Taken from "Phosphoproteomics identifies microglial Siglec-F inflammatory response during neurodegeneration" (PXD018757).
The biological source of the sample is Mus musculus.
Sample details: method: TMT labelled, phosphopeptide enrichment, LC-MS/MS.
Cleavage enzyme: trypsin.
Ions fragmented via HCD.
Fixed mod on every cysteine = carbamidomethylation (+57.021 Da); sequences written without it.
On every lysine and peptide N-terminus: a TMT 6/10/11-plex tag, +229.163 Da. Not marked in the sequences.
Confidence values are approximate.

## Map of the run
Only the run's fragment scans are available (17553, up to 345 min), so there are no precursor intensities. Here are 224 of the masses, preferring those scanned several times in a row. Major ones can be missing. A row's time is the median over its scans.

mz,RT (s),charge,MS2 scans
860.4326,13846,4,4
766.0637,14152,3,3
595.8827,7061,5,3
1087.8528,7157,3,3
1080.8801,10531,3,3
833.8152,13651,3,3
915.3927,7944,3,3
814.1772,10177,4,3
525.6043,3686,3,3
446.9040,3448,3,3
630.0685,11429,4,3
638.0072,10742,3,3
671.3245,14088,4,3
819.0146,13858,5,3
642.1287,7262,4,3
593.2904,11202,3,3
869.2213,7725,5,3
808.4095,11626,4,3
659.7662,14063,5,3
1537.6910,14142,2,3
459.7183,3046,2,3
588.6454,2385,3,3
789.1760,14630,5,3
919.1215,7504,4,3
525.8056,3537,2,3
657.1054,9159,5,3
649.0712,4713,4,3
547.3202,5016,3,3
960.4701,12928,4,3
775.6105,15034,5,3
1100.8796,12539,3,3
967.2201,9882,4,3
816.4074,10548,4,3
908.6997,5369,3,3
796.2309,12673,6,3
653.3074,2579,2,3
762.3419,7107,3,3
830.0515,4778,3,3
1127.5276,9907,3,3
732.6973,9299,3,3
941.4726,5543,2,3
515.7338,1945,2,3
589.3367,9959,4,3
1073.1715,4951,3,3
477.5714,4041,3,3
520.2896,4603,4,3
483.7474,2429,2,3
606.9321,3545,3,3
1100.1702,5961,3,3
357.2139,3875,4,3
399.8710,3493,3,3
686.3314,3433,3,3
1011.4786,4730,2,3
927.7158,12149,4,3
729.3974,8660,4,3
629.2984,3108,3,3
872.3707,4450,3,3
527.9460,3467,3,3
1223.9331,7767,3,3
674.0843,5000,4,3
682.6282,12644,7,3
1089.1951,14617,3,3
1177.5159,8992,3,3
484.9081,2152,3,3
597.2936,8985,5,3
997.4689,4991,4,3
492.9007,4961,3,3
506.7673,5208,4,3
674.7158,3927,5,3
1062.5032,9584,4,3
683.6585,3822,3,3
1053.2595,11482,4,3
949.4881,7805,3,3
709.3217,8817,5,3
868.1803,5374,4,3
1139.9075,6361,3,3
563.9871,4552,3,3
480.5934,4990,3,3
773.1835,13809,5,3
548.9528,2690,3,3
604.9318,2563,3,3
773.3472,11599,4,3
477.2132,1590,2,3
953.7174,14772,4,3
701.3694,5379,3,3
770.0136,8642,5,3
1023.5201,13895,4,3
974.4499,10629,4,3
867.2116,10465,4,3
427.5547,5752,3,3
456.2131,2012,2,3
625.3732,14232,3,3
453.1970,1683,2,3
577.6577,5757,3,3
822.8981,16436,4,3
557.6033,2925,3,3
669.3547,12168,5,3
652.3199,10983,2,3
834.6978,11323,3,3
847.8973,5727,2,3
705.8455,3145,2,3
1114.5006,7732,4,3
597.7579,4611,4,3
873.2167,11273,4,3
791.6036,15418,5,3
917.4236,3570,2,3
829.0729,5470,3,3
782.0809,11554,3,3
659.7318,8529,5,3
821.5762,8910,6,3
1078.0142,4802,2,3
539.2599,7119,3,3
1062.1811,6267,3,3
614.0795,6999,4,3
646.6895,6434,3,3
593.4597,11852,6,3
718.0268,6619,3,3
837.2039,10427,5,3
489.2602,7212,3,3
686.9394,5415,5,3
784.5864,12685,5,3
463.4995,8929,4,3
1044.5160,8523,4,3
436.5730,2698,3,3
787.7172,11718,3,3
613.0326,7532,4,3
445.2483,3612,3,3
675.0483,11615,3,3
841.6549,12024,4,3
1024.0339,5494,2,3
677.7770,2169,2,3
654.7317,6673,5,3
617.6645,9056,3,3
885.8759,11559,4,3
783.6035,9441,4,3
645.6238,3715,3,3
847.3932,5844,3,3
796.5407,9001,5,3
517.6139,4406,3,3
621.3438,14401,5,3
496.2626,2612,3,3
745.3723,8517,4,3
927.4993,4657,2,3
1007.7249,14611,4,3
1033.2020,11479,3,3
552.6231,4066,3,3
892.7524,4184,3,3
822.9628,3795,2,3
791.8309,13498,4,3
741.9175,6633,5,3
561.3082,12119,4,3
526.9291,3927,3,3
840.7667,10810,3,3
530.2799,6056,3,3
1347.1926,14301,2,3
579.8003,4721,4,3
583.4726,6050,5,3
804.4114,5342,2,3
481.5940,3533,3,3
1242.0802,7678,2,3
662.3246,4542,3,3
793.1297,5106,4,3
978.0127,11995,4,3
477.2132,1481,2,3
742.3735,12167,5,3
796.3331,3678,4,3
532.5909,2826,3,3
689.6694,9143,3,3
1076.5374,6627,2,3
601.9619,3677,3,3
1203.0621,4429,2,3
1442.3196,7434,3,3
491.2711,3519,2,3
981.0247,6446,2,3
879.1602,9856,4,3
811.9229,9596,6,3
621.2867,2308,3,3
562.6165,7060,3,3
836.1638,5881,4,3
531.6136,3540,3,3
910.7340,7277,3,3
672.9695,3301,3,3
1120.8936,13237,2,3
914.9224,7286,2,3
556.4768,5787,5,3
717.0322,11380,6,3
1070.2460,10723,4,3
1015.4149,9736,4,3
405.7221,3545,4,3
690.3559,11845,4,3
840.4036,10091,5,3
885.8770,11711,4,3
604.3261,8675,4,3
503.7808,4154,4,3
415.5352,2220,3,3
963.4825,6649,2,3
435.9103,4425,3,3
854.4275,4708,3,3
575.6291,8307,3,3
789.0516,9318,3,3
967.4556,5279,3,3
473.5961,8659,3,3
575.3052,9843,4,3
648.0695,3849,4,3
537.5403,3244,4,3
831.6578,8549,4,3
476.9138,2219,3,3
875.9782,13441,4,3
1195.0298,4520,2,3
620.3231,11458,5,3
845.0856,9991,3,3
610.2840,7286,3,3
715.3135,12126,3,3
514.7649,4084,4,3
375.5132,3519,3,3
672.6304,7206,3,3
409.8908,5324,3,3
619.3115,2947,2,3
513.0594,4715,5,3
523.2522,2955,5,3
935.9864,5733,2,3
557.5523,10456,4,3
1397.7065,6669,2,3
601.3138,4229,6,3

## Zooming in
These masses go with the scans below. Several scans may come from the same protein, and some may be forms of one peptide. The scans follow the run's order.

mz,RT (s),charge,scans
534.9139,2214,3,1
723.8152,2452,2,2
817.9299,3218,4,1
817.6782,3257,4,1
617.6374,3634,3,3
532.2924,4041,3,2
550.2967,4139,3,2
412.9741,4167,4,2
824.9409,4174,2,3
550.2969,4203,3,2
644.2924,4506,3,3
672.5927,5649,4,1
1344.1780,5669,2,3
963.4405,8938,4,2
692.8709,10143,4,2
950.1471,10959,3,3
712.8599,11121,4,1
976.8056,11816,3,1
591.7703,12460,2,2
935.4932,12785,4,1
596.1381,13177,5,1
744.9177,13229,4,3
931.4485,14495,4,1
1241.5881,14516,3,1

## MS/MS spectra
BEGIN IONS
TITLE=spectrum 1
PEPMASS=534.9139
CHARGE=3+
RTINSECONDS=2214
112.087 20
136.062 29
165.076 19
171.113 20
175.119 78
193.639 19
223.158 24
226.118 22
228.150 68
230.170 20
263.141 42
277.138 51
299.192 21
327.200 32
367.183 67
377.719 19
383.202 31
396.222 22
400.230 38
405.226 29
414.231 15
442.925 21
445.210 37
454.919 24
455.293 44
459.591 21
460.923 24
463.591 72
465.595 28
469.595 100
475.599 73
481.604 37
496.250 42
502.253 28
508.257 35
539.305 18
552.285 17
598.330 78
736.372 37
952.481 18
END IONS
Fragment annotation: {"112.087": "imm(R-NH3)", "175.119": "y1", "193.639": "b1++", "228.150": "b2-H3PO4++", "230.170": "whole tag", "277.138": "b2++", "327.200": "b4-H3PO4++", "367.183": "b4-H2O++", "383.202": "y3-NH3", "400.230": "y3", "455.293": "b2-H3PO4", "502.253": "p-H3PO4+++", "598.330": "y5", "952.481": "y9-H3PO4"}
Putative peptide: RS(+79.97)PTSS(+79.97)PTPQR (likely); RS(+79.97)PTS(+79.97)SPTPQR (long shot); RS(+79.97)PT(+79.97)SSPTPQR (long shot)
From: Dynamin-1 (Dnm1, P39053)

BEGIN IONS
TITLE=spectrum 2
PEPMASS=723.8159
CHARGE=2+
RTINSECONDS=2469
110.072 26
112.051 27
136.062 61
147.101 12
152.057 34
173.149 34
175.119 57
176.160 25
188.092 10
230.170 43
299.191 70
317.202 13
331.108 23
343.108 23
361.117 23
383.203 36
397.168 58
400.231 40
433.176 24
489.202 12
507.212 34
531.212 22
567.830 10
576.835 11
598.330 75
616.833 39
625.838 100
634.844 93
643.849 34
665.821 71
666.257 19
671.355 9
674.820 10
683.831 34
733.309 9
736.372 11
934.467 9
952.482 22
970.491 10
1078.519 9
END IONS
Fragment annotation: {"175.119": "y1", "230.170": "whole tag", "383.203": "y3-NH3", "397.168": "b1", "400.231": "y3", "598.330": "y5", "674.820": "p-H3PO4++", "952.482": "y9-H3PO4"}
Putative peptide: S(+79.97)PTSS(+79.97)PTPQR (likely); S(+79.97)PTS(+79.97)SPTPQR (long shot); S(+79.97)PTSSPT(+79.97)PQR (long shot); S(+79.97)PT(+79.97)SSPTPQR (long shot)
From: Dynamin-1 (Dnm1, P39053)

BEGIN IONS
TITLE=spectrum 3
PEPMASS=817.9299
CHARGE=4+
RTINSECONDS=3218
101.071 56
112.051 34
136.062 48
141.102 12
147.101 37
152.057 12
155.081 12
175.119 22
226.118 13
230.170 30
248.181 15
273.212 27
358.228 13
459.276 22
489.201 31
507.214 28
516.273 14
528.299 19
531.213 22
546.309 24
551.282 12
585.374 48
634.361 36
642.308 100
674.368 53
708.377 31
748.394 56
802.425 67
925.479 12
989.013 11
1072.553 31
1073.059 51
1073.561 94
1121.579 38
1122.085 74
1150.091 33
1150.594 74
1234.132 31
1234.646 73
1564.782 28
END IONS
Fragment annotation: {"101.071": "imm(Q)", "175.119": "y1", "226.118": "internal-PAG", "230.170": "whole tag", "358.228": "b1", "459.276": "b2", "516.273": "y10++", "528.299": "b3-H2O", "546.309": "b3", "674.368": "b4", "708.377": "y7", "802.425": "b5", "989.013": "y19++", "1073.059": "y21++", "1073.561": "y21++ iso1", "1121.579": "y22++", "1122.085": "y22++ iso1", "1150.091": "y23++", "1150.594": "y23++ iso1", "1234.132": "y25++", "1564.782": "y16"}
Putative peptide: QTSQQPAGPPAQQRPPPQGGPPQ(+0.98)PGPGPQR (toss-up); QTSQQPAGPPAQQRPPPQ(+0.98)GGPPQPGPGPQR (long shot); QTSQQPAGPPAQ(+0.98)QRPPPQGGPPQPGPGPQR (long shot); QTSQQPAGPPAQQ(+0.98)RPPPQGGPPQPGPGPQR (long shot)
From: Synapsin-1 (Syn1, O88935), if the peptide is right

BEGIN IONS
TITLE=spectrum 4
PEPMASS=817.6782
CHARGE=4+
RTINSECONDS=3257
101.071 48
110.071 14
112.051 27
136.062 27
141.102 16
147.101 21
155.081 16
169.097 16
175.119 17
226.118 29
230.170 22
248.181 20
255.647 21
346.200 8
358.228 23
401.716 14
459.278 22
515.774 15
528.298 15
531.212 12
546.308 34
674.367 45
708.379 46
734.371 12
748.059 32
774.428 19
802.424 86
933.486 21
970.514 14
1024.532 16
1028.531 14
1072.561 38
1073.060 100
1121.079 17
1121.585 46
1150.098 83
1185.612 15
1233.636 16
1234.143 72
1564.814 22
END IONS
Fragment annotation: {"101.071": "imm(Q)", "175.119": "y1", "226.118": "internal-PAG", "230.170": "whole tag", "358.228": "b1", "459.278": "b2", "515.774": "y10++", "528.298": "b3-H2O", "546.308": "b3", "674.367": "b4", "708.379": "y7", "774.428": "a5", "802.424": "b5", "933.486": "y9", "970.514": "b7", "1072.561": "y21++", "1121.079": "y22++", "1233.636": "y25++"}
Putative peptide: QTSQQPAGPPAQQRPPPQGGPPQPGPGPQR (very likely)
From: Synapsin-1 (Syn1, O88935)

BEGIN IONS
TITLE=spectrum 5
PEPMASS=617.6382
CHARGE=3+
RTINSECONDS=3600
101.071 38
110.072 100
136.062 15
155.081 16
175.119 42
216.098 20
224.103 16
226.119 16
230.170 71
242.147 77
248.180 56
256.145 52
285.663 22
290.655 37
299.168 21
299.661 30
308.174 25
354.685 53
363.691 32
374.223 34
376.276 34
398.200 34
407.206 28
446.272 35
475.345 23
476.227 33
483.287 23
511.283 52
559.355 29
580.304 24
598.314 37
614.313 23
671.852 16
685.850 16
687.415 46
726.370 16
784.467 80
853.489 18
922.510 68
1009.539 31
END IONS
Fragment annotation: {"101.071": "imm(Q)", "110.072": "imm(H)", "155.081": "internal-PG", "175.119": "y1", "216.098": "internal-SQ", "226.119": "internal-PGA", "230.170": "whole tag", "256.145": "b3++", "290.655": "b4-H2O++", "299.661": "b4++", "354.685": "b5-H2O++", "363.691": "b5++", "374.223": "b2", "398.200": "b6-H2O++", "407.206": "b6++", "446.272": "y4", "483.287": "a3", "511.283": "b3", "559.355": "y5", "580.304": "b4-H2O", "598.314": "b4", "687.415": "y7", "726.370": "b5", "784.467": "y8", "853.489": "y9-H3PO4"}
Putative peptide: GSHSQSSS(+79.97)PGALTLGR (very likely); GSHSQSS(+79.97)SPGALTLGR (long shot); GSHSQS(+79.97)SSPGALTLGR (long shot)
From: Synapsin-1 (Syn1, O88935)

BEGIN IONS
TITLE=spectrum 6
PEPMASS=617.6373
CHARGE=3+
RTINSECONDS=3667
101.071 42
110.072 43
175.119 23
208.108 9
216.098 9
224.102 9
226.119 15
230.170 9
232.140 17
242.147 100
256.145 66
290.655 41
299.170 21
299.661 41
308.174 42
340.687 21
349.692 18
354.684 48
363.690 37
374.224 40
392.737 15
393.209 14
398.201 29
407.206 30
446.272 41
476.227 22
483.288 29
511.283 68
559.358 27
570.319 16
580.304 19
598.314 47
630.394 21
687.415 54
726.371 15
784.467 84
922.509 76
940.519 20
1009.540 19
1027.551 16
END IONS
The same precursor as scan 5. The peaks in common include scan 5's b5, b5++, b6++, y1, y4, y5, y7 and y8.
Fragment annotation: {"101.071": "imm(Q)", "110.072": "imm(H)", "175.119": "y1", "216.098": "internal-SQ", "226.119": "internal-PGA", "230.170": "whole tag", "232.140": "y2", "242.147": "internal-GAL", "256.145": "b3++", "290.655": "b4-H2O++", "299.661": "b4++", "354.684": "b5-H2O++", "363.690": "b5++", "374.224": "b2", "392.737": "y8++", "398.201": "b6-H2O++", "407.206": "b6++", "446.272": "y4", "483.288": "a3", "511.283": "b3", "559.358": "y5", "570.319": "a4", "580.304": "b4-H2O", "598.314": "b4", "630.394": "y6", "687.415": "y7", "726.371": "b5", "784.467": "y8", "940.519": "y10-H3PO4", "1027.551": "y11-H3PO4"}
Putative peptide: GSHSQSSS(+79.97)PGALTLGR (very likely); GSHSQSS(+79.97)SPGALTLGR (long shot)
From: Synapsin-1 (Syn1, O88935)

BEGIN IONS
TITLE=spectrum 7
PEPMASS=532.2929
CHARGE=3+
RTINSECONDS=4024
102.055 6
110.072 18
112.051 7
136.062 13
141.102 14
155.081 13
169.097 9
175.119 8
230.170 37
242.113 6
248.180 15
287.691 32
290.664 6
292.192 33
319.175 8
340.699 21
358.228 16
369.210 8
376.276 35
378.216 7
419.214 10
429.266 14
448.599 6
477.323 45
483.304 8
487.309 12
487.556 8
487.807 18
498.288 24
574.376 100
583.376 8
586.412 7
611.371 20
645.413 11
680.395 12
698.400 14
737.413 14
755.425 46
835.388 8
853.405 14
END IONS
Fragment annotation: {"141.102": "internal-PA-CO", "155.081": "internal-GP", "169.097": "internal-PA", "230.170": "whole tag", "242.113": "internal-SGP", "287.691": "y3++", "358.228": "b1", "376.276": "y1", "429.266": "b2", "477.323": "y2", "498.288": "b3-H3PO4", "574.376": "y3", "611.371": "b4-H3PO4", "645.413": "y4", "698.400": "b5-H3PO4", "755.425": "b6-H3PO4", "835.388": "b6-H2O", "853.405": "b6"}
Putative peptide: QAS(+79.97)ISGPAPTK (near certain)
From: Synapsin-1 (Syn1, O88935)

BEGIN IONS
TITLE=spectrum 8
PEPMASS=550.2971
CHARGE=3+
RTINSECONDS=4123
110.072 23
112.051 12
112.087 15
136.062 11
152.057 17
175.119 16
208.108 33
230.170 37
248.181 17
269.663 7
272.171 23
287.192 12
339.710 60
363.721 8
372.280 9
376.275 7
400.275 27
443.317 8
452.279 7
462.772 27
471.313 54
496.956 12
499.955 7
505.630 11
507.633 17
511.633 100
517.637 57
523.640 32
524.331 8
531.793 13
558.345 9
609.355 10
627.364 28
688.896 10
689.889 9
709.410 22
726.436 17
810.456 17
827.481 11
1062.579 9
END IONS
Fragment annotation: {"112.087": "imm(R-NH3)", "175.119": "y1", "230.170": "whole tag", "272.171": "y2", "287.192": "b1", "363.721": "y7++", "372.280": "a2", "400.275": "b2", "443.317": "a3", "462.772": "y9++", "471.313": "b3", "517.637": "p-H3PO4+++", "524.331": "y4-NH3", "558.345": "b4", "627.364": "b5-H3PO4", "688.896": "b13-H3PO4++", "709.410": "y7-NH3", "726.436": "y7", "810.456": "y8-NH3", "827.481": "y8"}
Putative peptide: GLASS(+79.97)PTGGALRPR (near certain)
From: Proline-rich transmembrane protein 3 (Prrt3, Q6PE13)

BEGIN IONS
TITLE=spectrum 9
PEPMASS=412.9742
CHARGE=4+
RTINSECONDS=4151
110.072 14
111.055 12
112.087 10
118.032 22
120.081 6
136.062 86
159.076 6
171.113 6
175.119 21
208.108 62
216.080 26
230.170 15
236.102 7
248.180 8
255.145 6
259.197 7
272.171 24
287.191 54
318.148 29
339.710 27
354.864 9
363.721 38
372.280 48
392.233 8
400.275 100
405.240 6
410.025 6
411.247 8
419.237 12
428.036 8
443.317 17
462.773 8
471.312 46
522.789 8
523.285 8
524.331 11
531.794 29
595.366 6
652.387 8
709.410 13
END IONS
Same neutral mass as scan 8, in a different charge state and at about the same time. Recurring here: scan 8's b1, b2, b3, y1, y2, y7++ and y9++.
Fragment annotation: {"112.087": "imm(R-NH3)", "159.076": "internal-AS", "175.119": "y1", "230.170": "whole tag", "255.145": "y2-NH3", "259.197": "a1", "272.171": "y2", "287.191": "b1", "363.721": "y7++", "372.280": "a2", "400.275": "b2", "405.240": "y8-H2O++", "411.247": "y3-NH3", "443.317": "a3", "462.773": "y9++", "471.312": "b3", "524.331": "y4-NH3", "595.366": "y5-NH3", "652.387": "y6-NH3", "709.410": "y7-NH3"}
Putative peptide: GLASS(+79.97)PTGGALRPR (very likely); GLAS(+79.97)SPTGGALRPR (long shot); GLASSPT(+79.97)GGALRPR (long shot)
From: Proline-rich transmembrane protein 3 (Prrt3, Q6PE13)

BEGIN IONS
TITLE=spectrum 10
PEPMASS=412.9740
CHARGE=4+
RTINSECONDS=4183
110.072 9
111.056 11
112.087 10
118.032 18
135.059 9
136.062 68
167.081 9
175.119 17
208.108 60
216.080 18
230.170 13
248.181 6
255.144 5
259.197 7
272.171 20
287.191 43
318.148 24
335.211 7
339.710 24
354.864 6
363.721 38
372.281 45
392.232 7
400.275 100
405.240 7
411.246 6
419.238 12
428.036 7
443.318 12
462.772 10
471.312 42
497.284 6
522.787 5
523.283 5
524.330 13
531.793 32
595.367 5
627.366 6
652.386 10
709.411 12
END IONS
The same precursor as scan 9. The peaks in common include scan 9's b1, b2, b3, y1, y2, y7++ and y9++.
Fragment annotation: {"112.087": "imm(R-NH3)", "175.119": "y1", "230.170": "whole tag", "255.144": "y2-NH3", "259.197": "a1", "272.171": "y2", "287.191": "b1", "335.211": "y6++", "363.721": "y7++", "372.281": "a2", "400.275": "b2", "405.240": "y8-H2O++", "411.246": "y3-NH3", "443.318": "a3", "462.772": "y9++", "471.312": "b3", "497.284": "y10-H3PO4++", "524.330": "y4-NH3", "595.367": "y5-NH3", "627.366": "b5-H3PO4", "652.386": "y6-NH3", "709.411": "y7-NH3"}
Putative peptide: GLASS(+79.97)PTGGALRPR (very likely); GLASSPT(+79.97)GGALRPR (long shot)
From: Proline-rich transmembrane protein 3 (Prrt3, Q6PE13)

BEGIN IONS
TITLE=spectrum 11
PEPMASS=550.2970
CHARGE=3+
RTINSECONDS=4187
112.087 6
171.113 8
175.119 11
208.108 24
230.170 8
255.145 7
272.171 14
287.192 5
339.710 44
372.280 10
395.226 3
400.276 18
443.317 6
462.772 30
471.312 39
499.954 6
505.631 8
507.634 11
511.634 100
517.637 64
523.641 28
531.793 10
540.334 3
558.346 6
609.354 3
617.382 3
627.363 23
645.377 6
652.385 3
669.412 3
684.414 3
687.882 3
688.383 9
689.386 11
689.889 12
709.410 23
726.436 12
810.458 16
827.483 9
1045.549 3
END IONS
Same precursor as scan 8. Shared peaks include scan 8's b2, b3, b4, y1, y2, y7, y8 and y9++.
Fragment annotation: {"112.087": "imm(R-NH3)", "175.119": "y1", "230.170": "whole tag", "255.145": "y2-NH3", "272.171": "y2", "287.192": "b1", "372.280": "a2", "400.276": "b2", "443.317": "a3", "462.772": "y9++", "471.312": "b3", "517.637": "p-H3PO4+++", "540.334": "b4-H2O", "558.346": "b4", "627.363": "b5-H3PO4", "652.385": "y6-NH3", "669.412": "y6", "709.410": "y7-NH3", "726.436": "y7", "810.458": "y8-NH3", "827.483": "y8"}
Putative peptide: GLASS(+79.97)PTGGALRPR (near certain)
From: Proline-rich transmembrane protein 3 (Prrt3, Q6PE13)

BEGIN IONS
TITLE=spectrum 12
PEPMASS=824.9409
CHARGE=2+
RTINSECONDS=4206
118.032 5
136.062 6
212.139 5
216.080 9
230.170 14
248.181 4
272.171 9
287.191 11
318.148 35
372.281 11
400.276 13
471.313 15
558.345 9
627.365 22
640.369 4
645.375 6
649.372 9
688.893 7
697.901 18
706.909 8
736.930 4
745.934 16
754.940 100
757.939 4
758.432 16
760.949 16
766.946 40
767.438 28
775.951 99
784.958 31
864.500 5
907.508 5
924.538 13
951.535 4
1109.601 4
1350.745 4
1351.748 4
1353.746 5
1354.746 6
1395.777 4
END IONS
The same neutral mass as scan 10, in a different charge state and at about the same time. Shared peaks include scan 10's b1, b2, b3 and y2.
Fragment annotation: {"230.170": "whole tag", "272.171": "y2", "287.191": "b1", "372.281": "a2", "400.276": "b2", "471.313": "b3", "558.345": "b4", "627.365": "b5-H3PO4", "640.369": "b12-H3PO4++", "688.893": "b13-H3PO4++", "775.951": "p-H3PO4++", "907.508": "y9-NH3", "924.538": "y9"}
Putative peptide: GLASS(+79.97)PTGGALRPR (very likely)
From: Proline-rich transmembrane protein 3 (Prrt3, Q6PE13)

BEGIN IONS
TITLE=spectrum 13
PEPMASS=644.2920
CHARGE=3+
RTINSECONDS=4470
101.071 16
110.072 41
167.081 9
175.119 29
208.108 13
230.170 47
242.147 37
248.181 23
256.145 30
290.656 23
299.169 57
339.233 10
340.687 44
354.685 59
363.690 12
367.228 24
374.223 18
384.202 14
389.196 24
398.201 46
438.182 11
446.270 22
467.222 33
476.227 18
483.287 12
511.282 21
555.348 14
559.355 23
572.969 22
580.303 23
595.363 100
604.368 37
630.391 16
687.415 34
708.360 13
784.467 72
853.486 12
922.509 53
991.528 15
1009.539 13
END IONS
Compared with scan 5, the neutral mass is about 79.96 Da heavier. Recurring here: that scan's b2, b3, b3++, y1, y4, y5, y7 and y8.
Fragment annotation: {"101.071": "imm(Q)", "110.072": "imm(H)", "175.119": "y1", "230.170": "whole tag", "242.147": "internal-GAL", "256.145": "b3++", "290.656": "b4-H3PO4++", "354.685": "b5-H3PO4++", "374.223": "b2", "398.201": "b6-H3PO4++", "438.182": "b6-H2O++", "446.270": "y4", "483.287": "a3", "511.282": "b3", "559.355": "y5", "580.303": "b4-H3PO4", "630.391": "y6", "687.415": "y7", "708.360": "b5-H3PO4", "784.467": "y8", "853.486": "y9-H3PO4"}
Putative peptide: GSHS(+79.97)QSSS(+79.97)PGALTLGR (very likely); GSHS(+79.97)QSS(+79.97)SPGALTLGR (long shot)
From: Synapsin-1 (Syn1, O88935)

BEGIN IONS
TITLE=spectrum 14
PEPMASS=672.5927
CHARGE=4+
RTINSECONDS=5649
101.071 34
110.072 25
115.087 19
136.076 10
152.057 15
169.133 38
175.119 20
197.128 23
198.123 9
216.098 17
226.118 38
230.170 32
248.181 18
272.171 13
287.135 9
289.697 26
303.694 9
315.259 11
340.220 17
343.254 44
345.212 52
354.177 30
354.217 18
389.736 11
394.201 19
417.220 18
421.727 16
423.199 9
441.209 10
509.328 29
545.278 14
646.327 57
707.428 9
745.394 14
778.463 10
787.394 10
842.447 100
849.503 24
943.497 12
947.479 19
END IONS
Fragment annotation: {"101.071": "imm(Q)", "169.133": "internal-PV-CO", "175.119": "y1", "197.128": "internal-PV", "198.123": "internal-PQ-CO", "216.098": "internal-QS", "226.118": "internal-PQ", "230.170": "whole tag", "287.135": "internal-QSA", "315.259": "a1", "343.254": "b1", "354.177": "internal-PQQ", "417.220": "y4", "421.727": "y8++", "441.209": "internal-PQQS", "509.328": "b3-H3PO4", "545.278": "y5", "646.327": "y6", "707.428": "b5-H3PO4", "745.394": "y7", "778.463": "b6-H3PO4", "787.394": "b5-H2O", "842.447": "y8", "849.503": "b7-H3PO4", "943.497": "y9", "947.479": "b7"}
Putative peptide: LPS(+79.97)PTAAPQQSASQATPVTQGQGR (near certain)
From: Synapsin-1 (Syn1, O88935)

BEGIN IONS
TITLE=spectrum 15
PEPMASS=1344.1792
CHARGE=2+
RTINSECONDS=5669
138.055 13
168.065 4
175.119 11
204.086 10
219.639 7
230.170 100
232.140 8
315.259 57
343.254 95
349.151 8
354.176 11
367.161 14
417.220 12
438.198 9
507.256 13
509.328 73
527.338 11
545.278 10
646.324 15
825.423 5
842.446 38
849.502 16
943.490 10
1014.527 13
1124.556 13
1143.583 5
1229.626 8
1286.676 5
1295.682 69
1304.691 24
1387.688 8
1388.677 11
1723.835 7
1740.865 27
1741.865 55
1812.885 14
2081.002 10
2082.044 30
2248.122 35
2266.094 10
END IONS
The same neutral mass as scan 14, in a different charge state and at about the same time. The peaks in common include that scan's b1, y1, y4, y5, y6, y8 and y9.
Fragment annotation: {"175.119": "y1", "230.170": "whole tag", "232.140": "y2", "315.259": "a1", "343.254": "b1", "354.176": "internal-PQQ", "417.220": "y4", "509.328": "b3-H3PO4", "545.278": "y5", "646.324": "y6", "825.423": "y8-NH3", "842.446": "y8", "849.502": "b7-H3PO4", "943.490": "y9", "1014.527": "y10", "1229.626": "y12", "1387.688": "b11", "1723.835": "y17-NH3", "1740.865": "y17", "1741.865": "y17 iso1"}
Putative peptide: LPS(+79.97)PTAAPQQSASQATPVTQGQGR (very likely); LPSPT(+79.97)AAPQQSASQATPVTQGQGR (long shot)
From: Synapsin-1 (Syn1, O88935)

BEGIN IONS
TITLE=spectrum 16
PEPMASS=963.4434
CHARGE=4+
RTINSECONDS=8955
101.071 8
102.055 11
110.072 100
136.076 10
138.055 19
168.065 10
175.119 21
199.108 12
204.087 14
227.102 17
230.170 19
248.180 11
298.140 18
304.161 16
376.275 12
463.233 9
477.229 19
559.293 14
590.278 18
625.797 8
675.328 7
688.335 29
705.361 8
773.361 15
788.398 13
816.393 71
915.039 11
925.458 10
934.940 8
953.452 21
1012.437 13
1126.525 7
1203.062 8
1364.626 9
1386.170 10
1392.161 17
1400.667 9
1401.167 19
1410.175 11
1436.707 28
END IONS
Fragment annotation: {"101.071": "imm(Q)", "102.055": "imm(E)", "110.072": "imm(H)", "136.076": "imm(Y)", "175.119": "y1", "199.108": "internal-PT", "227.102": "internal-PE", "230.170": "whole tag", "298.140": "internal-PEA", "304.161": "y2", "477.229": "b6++", "559.293": "b3", "590.278": "b8++", "625.797": "b9++", "675.328": "b10++", "688.335": "b4", "788.398": "a5", "816.393": "b5", "925.458": "a6", "953.452": "b6", "1012.437": "y8", "1400.667": "y24-H3PO4++", "1401.167": "y24-H3PO4++ iso1", "1436.707": "y12"}
Putative peptide: EAEEQHPEAVNWEDRPST(+79.97)PTILGYEVMEER (likely); EAEEQHPEAVNWEDRPS(+79.97)TPTILGYEVMEER (long shot)
From: Sorting nexin-16 (Snx16, Q8C080)

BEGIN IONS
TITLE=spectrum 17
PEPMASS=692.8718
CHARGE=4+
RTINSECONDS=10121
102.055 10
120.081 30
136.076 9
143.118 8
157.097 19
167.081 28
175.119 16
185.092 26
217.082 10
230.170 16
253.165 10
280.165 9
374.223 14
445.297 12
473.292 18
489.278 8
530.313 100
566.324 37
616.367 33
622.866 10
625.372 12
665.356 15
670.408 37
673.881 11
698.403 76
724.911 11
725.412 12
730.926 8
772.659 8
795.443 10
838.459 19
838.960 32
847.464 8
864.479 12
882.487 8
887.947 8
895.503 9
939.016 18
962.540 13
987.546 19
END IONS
Fragment annotation: {"102.055": "imm(E)", "157.097": "internal-VG", "167.081": "internal-PS-H2O", "175.119": "y1", "185.092": "internal-PS", "217.082": "internal-SE", "230.170": "whole tag", "374.223": "b2", "445.297": "a3", "473.292": "b3", "489.278": "y4", "530.313": "b4", "616.367": "y11-H3PO4++", "665.356": "y11++", "670.408": "a6", "673.881": "y12-H3PO4++", "698.403": "b6", "838.459": "y15-H3PO4++", "838.960": "y15-H3PO4++ iso1", "864.479": "b8-H2O", "882.487": "b8", "962.540": "y9-H3PO4"}
Putative peptide: GSVGPAPSLSELDLRPPS(+79.97)PINLSR (very likely); GSVGPAPSLSELDLRPPSPINLS(+79.97)R (long shot)
From: Proline-rich transmembrane protein 3 (Prrt3, Q6PE13)

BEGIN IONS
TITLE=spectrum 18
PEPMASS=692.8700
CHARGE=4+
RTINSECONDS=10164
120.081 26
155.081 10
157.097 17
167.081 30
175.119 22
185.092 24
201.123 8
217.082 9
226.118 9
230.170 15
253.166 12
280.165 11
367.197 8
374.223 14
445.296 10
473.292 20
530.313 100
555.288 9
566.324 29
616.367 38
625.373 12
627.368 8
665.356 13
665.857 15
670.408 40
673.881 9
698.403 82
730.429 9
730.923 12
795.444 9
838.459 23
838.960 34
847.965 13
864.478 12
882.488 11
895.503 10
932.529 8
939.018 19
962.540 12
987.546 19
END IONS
Same precursor as scan 17. The peaks in common include that scan's b2, b3, b4, b6, b8, y1 and y11++.
Fragment annotation: {"155.081": "internal-GP", "157.097": "internal-VG", "167.081": "internal-PS-H2O", "175.119": "y1", "185.092": "internal-PS", "201.123": "internal-SL", "217.082": "internal-SE", "226.118": "internal-GPA", "230.170": "whole tag", "374.223": "b2", "445.296": "a3", "473.292": "b3", "530.313": "b4", "616.367": "y11-H3PO4++", "627.368": "b5", "665.356": "y11++", "665.857": "y11++ iso1", "670.408": "a6", "673.881": "y12-H3PO4++", "698.403": "b6", "730.429": "y13-H3PO4++", "838.459": "y15-H3PO4++", "838.960": "y15-H3PO4++ iso1", "864.478": "b8-H2O", "882.488": "b8", "962.540": "y9-H3PO4"}
Putative peptide: GSVGPAPSLSELDLRPPS(+79.97)PINLSR (toss-up); GSVGPAPSLSELDLRPPSPINLS(+79.97)R (toss-up)
From: Proline-rich transmembrane protein 3 (Prrt3, Q6PE13)

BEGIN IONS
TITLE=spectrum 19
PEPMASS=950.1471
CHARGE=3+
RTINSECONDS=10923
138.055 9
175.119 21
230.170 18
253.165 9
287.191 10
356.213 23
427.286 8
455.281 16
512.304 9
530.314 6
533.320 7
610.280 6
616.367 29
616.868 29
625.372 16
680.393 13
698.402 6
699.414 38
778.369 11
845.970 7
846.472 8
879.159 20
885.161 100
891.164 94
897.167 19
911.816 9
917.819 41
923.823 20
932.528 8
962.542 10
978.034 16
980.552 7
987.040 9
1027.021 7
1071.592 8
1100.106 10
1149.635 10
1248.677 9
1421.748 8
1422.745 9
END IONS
Relative to scan 17, this peptide measures about 79.96 Da heavier. Shared peaks include that scan's y1. Moved by the same mass: scan 17's b4 to 610.280, b6 to 778.369.
Fragment annotation: {"175.119": "y1", "230.170": "whole tag", "287.191": "b1", "356.213": "b2-H3PO4", "455.281": "b3-H3PO4", "512.304": "b4-H3PO4", "610.280": "b4", "616.367": "y11-H3PO4++", "616.868": "y11-H3PO4++ iso1", "680.393": "b6-H3PO4", "699.414": "y6", "778.369": "b6", "845.970": "b15-H3PO4++", "846.472": "b15-H3PO4++ iso1", "962.542": "y9-H3PO4", "987.040": "y18-H3PO4++", "1027.021": "y18-H2O++", "1421.748": "b13-H3PO4", "1422.745": "b13-H3PO4 iso1"}
Putative peptide: GS(+79.97)VGPAPSLSELDLRPPS(+79.97)PINLSR (likely); GS(+79.97)VGPAPSLS(+79.97)ELDLRPPSPINLSR (long shot); GS(+79.97)VGPAPS(+79.97)LSELDLRPPSPINLSR (long shot)
From: Proline-rich transmembrane protein 3 (Prrt3, Q6PE13)

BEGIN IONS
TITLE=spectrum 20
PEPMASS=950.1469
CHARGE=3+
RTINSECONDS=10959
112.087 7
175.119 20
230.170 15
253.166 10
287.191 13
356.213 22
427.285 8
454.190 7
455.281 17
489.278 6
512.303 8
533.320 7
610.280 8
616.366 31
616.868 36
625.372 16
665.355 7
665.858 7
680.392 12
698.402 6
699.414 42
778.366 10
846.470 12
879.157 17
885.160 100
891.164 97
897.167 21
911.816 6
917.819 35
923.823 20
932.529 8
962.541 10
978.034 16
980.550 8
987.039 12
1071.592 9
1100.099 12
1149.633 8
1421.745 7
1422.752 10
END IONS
Compared with scan 17, the neutral mass is about 79.96 Da heavier. Recurring here: that scan's y1, y4 and y11++. Moved by the same mass: that scan's b2 to 454.190, b4 to 610.280, b6 to 778.366.
Fragment annotation: {"112.087": "imm(R-NH3)", "175.119": "y1", "230.170": "whole tag", "287.191": "b1", "356.213": "b2-H3PO4", "454.190": "b2", "455.281": "b3-H3PO4", "489.278": "y4", "512.303": "b4-H3PO4", "610.280": "b4", "616.366": "y11-H3PO4++", "616.868": "y11-H3PO4++ iso1", "665.355": "y11++", "665.858": "y11++ iso1", "680.392": "b6-H3PO4", "699.414": "y6", "778.366": "b6", "962.541": "y9-H3PO4", "987.039": "y18-H3PO4++", "1421.745": "b13-H3PO4", "1422.752": "b13-H3PO4 iso1"}
Putative peptide: GS(+79.97)VGPAPSLSELDLRPPS(+79.97)PINLSR (very likely)
From: Proline-rich transmembrane protein 3 (Prrt3, Q6PE13)

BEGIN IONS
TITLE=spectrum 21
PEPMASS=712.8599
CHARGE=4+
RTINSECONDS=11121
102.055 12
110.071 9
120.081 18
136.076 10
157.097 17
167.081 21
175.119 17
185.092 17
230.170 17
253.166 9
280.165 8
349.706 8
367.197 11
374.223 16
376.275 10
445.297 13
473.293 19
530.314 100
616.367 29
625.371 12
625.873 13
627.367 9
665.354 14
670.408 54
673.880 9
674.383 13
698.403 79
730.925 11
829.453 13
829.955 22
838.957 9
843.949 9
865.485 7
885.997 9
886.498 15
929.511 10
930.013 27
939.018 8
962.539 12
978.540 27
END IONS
Fragment annotation: {"102.055": "imm(E)", "157.097": "internal-VG", "175.119": "y1", "230.170": "whole tag", "374.223": "b2", "445.297": "a3", "473.293": "b3", "530.314": "b4", "616.367": "y11-H3PO4++", "627.367": "b5", "665.354": "y11++", "670.408": "a6", "673.880": "y12-H3PO4++", "674.383": "y12-H3PO4++ iso1", "698.403": "b6", "865.485": "y8-H3PO4", "962.539": "y9-H3PO4"}
Putative peptide: GSVGPAPS(+79.97)LSELDLRPPS(+79.97)PINLSR (long shot); GSVGPAPS(+79.97)LSELDLRPPSPINLS(+79.97)R (long shot); GSVGPAPSLS(+79.97)ELDLRPPS(+79.97)PINLSR (long shot); GSVGPAPSLS(+79.97)ELDLRPPSPINLS(+79.97)R (long shot)
From: Proline-rich transmembrane protein 3 (Prrt3, Q6PE13)

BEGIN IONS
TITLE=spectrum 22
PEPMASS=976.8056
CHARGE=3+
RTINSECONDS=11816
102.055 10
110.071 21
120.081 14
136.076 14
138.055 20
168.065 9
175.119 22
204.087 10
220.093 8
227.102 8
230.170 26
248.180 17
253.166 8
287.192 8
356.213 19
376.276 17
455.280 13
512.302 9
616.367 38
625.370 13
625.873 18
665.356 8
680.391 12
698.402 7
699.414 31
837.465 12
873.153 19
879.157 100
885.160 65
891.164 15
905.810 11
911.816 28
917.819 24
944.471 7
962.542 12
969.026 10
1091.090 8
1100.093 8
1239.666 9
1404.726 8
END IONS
Fragment annotation: {"102.055": "imm(E)", "175.119": "y1", "230.170": "whole tag", "287.192": "b1", "356.213": "b2-H3PO4", "455.280": "b3-H3PO4", "512.302": "b4-H3PO4", "616.367": "y11-H3PO4++", "665.356": "y11++", "680.391": "b6-H3PO4", "699.414": "y6", "962.542": "y9-H3PO4"}
Putative peptide: GS(+79.97)VGPAPSLS(+79.97)ELDLRPPS(+79.97)PINLSR (toss-up); GS(+79.97)VGPAPS(+79.97)LSELDLRPPS(+79.97)PINLSR (toss-up)
From: Proline-rich transmembrane protein 3 (Prrt3, Q6PE13)

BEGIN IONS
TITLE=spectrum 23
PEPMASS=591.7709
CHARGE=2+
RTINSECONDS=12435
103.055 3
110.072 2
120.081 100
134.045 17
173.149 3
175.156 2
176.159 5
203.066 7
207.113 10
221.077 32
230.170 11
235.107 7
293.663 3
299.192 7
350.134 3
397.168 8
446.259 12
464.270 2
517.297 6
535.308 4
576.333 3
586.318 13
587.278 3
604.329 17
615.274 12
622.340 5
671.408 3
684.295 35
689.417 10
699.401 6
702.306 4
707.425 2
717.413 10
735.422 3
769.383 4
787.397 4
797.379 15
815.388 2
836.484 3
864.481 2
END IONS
Fragment annotation: {"120.081": "imm(F)", "134.045": "y1", "203.066": "y2-H2O", "207.113": "internal-FS-CO", "221.077": "y2", "230.170": "whole tag", "235.107": "internal-FS", "350.134": "y3-H2O", "397.168": "b1", "446.259": "b2-H3PO4", "517.297": "b3-H3PO4", "587.278": "a3", "604.329": "b4-H3PO4", "615.274": "b3", "684.295": "b4-H2O", "702.306": "b4", "717.413": "b5-H3PO4", "787.397": "a5", "797.379": "b5-H2O", "815.388": "b5", "864.481": "b6-H3PO4"}
Putative peptide: S(+79.97)FASLFSD (near certain)
From: Synapsin-1 (Syn1, O88935) (or a close relative)

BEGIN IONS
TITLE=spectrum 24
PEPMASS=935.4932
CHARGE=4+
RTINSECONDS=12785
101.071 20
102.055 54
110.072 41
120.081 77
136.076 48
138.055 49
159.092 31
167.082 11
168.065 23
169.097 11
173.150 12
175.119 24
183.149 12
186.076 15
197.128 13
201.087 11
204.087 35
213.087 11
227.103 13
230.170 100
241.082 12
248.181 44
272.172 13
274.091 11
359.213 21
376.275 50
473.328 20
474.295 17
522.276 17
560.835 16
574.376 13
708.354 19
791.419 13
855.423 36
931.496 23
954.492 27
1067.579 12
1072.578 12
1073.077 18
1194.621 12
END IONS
Fragment annotation: {"102.055": "imm(E)", "120.081": "imm(F)", "136.076": "imm(Y)", "159.092": "imm(W)", "230.170": "whole tag", "359.213": "b1", "376.275": "y1", "522.276": "b2", "560.835": "y5++", "708.354": "b3", "855.423": "b4", "954.492": "b5", "1067.579": "b6", "1072.578": "y11++", "1073.077": "y11++ iso1"}
Putative peptide: EYWFVLTAENLSWYKDDEEKEK (very likely)
From: Dynamin-1 (Dnm1, P39053)

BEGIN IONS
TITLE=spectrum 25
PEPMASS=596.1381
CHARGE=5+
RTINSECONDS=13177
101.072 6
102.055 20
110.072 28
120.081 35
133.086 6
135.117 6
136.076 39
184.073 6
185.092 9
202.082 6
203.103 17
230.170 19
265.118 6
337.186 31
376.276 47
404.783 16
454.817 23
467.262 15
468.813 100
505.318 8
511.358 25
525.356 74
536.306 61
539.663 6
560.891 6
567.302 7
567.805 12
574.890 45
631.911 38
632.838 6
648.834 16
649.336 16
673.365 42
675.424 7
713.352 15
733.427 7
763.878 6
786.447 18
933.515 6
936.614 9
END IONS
Fragment annotation: {"101.072": "imm(Q)", "102.055": "imm(E)", "110.072": "imm(H)", "120.081": "imm(F)", "136.076": "imm(Y)", "184.073": "internal-NS-H2O", "185.092": "internal-TT-H2O", "202.082": "internal-NS", "203.103": "internal-TT", "230.170": "whole tag", "337.186": "y3++", "376.276": "y1", "404.783": "b5++", "467.262": "y5++", "468.813": "b6++", "525.356": "b7++", "536.306": "y2", "567.302": "y7++", "574.890": "b8++", "631.911": "b9++", "648.834": "y8++", "649.336": "y8++ iso1", "673.365": "y3", "675.424": "b10++", "713.352": "y9++", "763.878": "y10++", "786.447": "y4", "933.515": "y5", "936.614": "b6"}
Putative peptide: RPLVLQLVNSTTEYAEFLHCK (near certain)
From: Dynamin-1 (Dnm1, P39053)

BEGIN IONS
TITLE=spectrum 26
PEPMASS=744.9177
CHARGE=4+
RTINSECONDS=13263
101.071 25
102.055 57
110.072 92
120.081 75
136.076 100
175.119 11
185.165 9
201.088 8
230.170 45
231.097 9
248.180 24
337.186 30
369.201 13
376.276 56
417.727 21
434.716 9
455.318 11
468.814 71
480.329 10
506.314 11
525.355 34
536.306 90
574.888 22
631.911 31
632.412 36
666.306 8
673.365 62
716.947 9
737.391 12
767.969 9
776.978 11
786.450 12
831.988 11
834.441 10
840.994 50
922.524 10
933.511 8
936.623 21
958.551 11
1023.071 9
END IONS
The same neutral mass as scan 25, in a different charge state. Recurring here: scan 25's b8++, b9++, y1, y2, y3, y3++, y4 and y5.
Fragment annotation: {"101.071": "imm(Q)", "102.055": "imm(E)", "110.072": "imm(H)", "120.081": "imm(F)", "136.076": "imm(Y)", "201.088": "internal-AE", "230.170": "whole tag", "231.097": "internal-TE", "337.186": "y3++", "376.276": "y1", "468.814": "b6++", "525.355": "b7++", "536.306": "y2", "574.888": "b8++", "631.911": "b9++", "632.412": "b9++ iso1", "673.365": "y3", "716.947": "b11-H2O++", "786.450": "y4", "831.988": "b13-H2O++", "840.994": "b13++", "922.524": "b14++", "933.511": "y5", "936.623": "b6"}
Putative peptide: RPLVLQLVNSTTEYAEFLHCK (near certain)
From: Dynamin-1 (Dnm1, P39053)

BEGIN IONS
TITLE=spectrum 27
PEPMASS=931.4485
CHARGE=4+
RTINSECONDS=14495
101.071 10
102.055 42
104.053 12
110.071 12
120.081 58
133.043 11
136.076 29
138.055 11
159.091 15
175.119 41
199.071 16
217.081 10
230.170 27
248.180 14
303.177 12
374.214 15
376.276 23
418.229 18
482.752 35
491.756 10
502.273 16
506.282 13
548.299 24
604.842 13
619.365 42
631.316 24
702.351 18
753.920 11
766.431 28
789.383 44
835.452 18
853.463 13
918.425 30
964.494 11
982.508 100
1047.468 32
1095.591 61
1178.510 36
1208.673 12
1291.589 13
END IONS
Fragment annotation: {"101.071": "imm(Q)", "102.055": "imm(E)", "104.053": "imm(M)", "120.081": "imm(F)", "133.043": "imm(C(cam))", "136.076": "imm(Y)", "175.119": "y1", "199.071": "internal-SE-H2O", "217.081": "internal-SE", "230.170": "whole tag", "303.177": "y2", "374.214": "y3", "502.273": "y4", "506.282": "b2", "619.365": "b3", "631.316": "y5", "702.351": "y6", "766.431": "b4", "789.383": "y7", "835.452": "b5-H2O", "853.463": "b5", "918.425": "y8", "964.494": "b6-H2O", "982.508": "b6", "1047.468": "y9", "1095.591": "b7", "1178.510": "y10", "1208.673": "b8", "1291.589": "y11"}
Putative peptide: EFIFSELLANLYSCGDQNTLMEESAEQAQR (near certain)
From: Dynamin-1 (Dnm1, P39053)

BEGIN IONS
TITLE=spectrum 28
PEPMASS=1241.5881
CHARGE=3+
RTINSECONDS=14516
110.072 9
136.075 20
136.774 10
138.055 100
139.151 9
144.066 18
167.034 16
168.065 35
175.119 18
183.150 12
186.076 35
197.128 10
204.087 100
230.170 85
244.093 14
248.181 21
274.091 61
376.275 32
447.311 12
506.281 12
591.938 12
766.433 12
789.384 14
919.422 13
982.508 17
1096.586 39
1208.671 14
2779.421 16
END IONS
Same neutral mass as scan 27, in a different charge state and at about the same time. Shared peaks include that scan's b2, b4, b6, b8, y1 and y7.
Fragment annotation: {"136.075": "imm(Y)", "175.119": "y1", "230.170": "whole tag", "506.281": "b2", "766.433": "b4", "789.384": "y7", "982.508": "b6", "1208.671": "b8"}
Putative peptide: EFIFSELLANLYSCGDQNTLMEESAEQAQR (toss-up)
From: Dynamin-1 (Dnm1, P39053), if the peptide is right

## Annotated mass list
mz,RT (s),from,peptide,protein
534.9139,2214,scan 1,RS(+79.97)PTSS(+79.97)PTPQR (site uncertain),Dnm1
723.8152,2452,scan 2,S(+79.97)PTSS(+79.97)PTPQR (site uncertain),Dnm1
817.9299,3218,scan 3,QTSQQPAGPPAQQRPPPQGGPPQ(+0.98)PGPGPQR (only a guess),"Syn1, if the peptide is right"
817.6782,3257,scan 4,QTSQQPAGPPAQQRPPPQGGPPQPGPGPQR,Syn1
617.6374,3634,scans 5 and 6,GSHSQSSS(+79.97)PGALTLGR (site uncertain),Syn1
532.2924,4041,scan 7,QAS(+79.97)ISGPAPTK,Syn1
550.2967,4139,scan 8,GLASS(+79.97)PTGGALRPR,Prrt3
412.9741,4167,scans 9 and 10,GLASS(+79.97)PTGGALRPR (site uncertain),Prrt3
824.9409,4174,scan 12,GLASS(+79.97)PTGGALRPR,Prrt3
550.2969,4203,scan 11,GLASS(+79.97)PTGGALRPR,Prrt3
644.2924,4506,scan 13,GSHS(+79.97)QSSS(+79.97)PGALTLGR (site uncertain),Syn1
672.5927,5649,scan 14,LPS(+79.97)PTAAPQQSASQATPVTQGQGR,Syn1
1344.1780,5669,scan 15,LPS(+79.97)PTAAPQQSASQATPVTQGQGR (site uncertain),Syn1
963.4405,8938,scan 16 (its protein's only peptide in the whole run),EAEEQHPEAVNWEDRPST(+79.97)PTILGYEVMEER (site uncertain),Snx16 (rests on one peptide)
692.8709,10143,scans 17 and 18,GSVGPAPSLSELDLRPPS(+79.97)PINLSR (site uncertain),Prrt3
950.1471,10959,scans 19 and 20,GS(+79.97)VGPAPSLSELDLRPPS(+79.97)PINLSR,Prrt3
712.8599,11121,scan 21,GSVGPAPS(+79.97)LSELDLRPPS(+79.97)PINLSR (site uncertain),Prrt3
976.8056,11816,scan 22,GS(+79.97)VGPAPSLS(+79.97)ELDLRPPS(+79.97)PINLSR (site uncertain),Prrt3
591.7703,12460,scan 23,S(+79.97)FASLFSD,Syn1 (or a close relative)
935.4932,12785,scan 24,EYWFVLTAENLSWYKDDEEKEK,Dnm1
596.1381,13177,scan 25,RPLVLQLVNSTTEYAEFLHCK,Dnm1
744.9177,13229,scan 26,RPLVLQLVNSTTEYAEFLHCK,Dnm1
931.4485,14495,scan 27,EFIFSELLANLYSCGDQNTLMEESAEQAQR,Dnm1
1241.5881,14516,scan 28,EFIFSELLANLYSCGDQNTLMEESAEQAQR (uncertain),"Dnm1, if the peptide is right"

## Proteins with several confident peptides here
- Scans 1, 2, 24, 25, 26 and 27: 5 peptides of Dynamin-1 (Dnm1, P39053). These scans cover residues 67-87, 540-561, 695-724 and 773-783 of its 867 residues. Scan 28 may belong here too.
- Scans 4, 5, 6, 7, 13, 14, 15 and 23: 5 peptides of Synapsin-1 (Syn1, O88935). These scans cover residues 431-476, 508-531, 566-576 and 699-706 of its 706 residues. 1 of the peptides could also come from a close relative. Scan 3 may belong here too.
- Scans 8, 9, 10, 11, 12, 17, 18, 19, 20, 21 and 22: 2 peptides of Proline-rich transmembrane protein 3 (Prrt3, Q6PE13). These scans cover residues 782-805 and 829-842 of its 971 residues.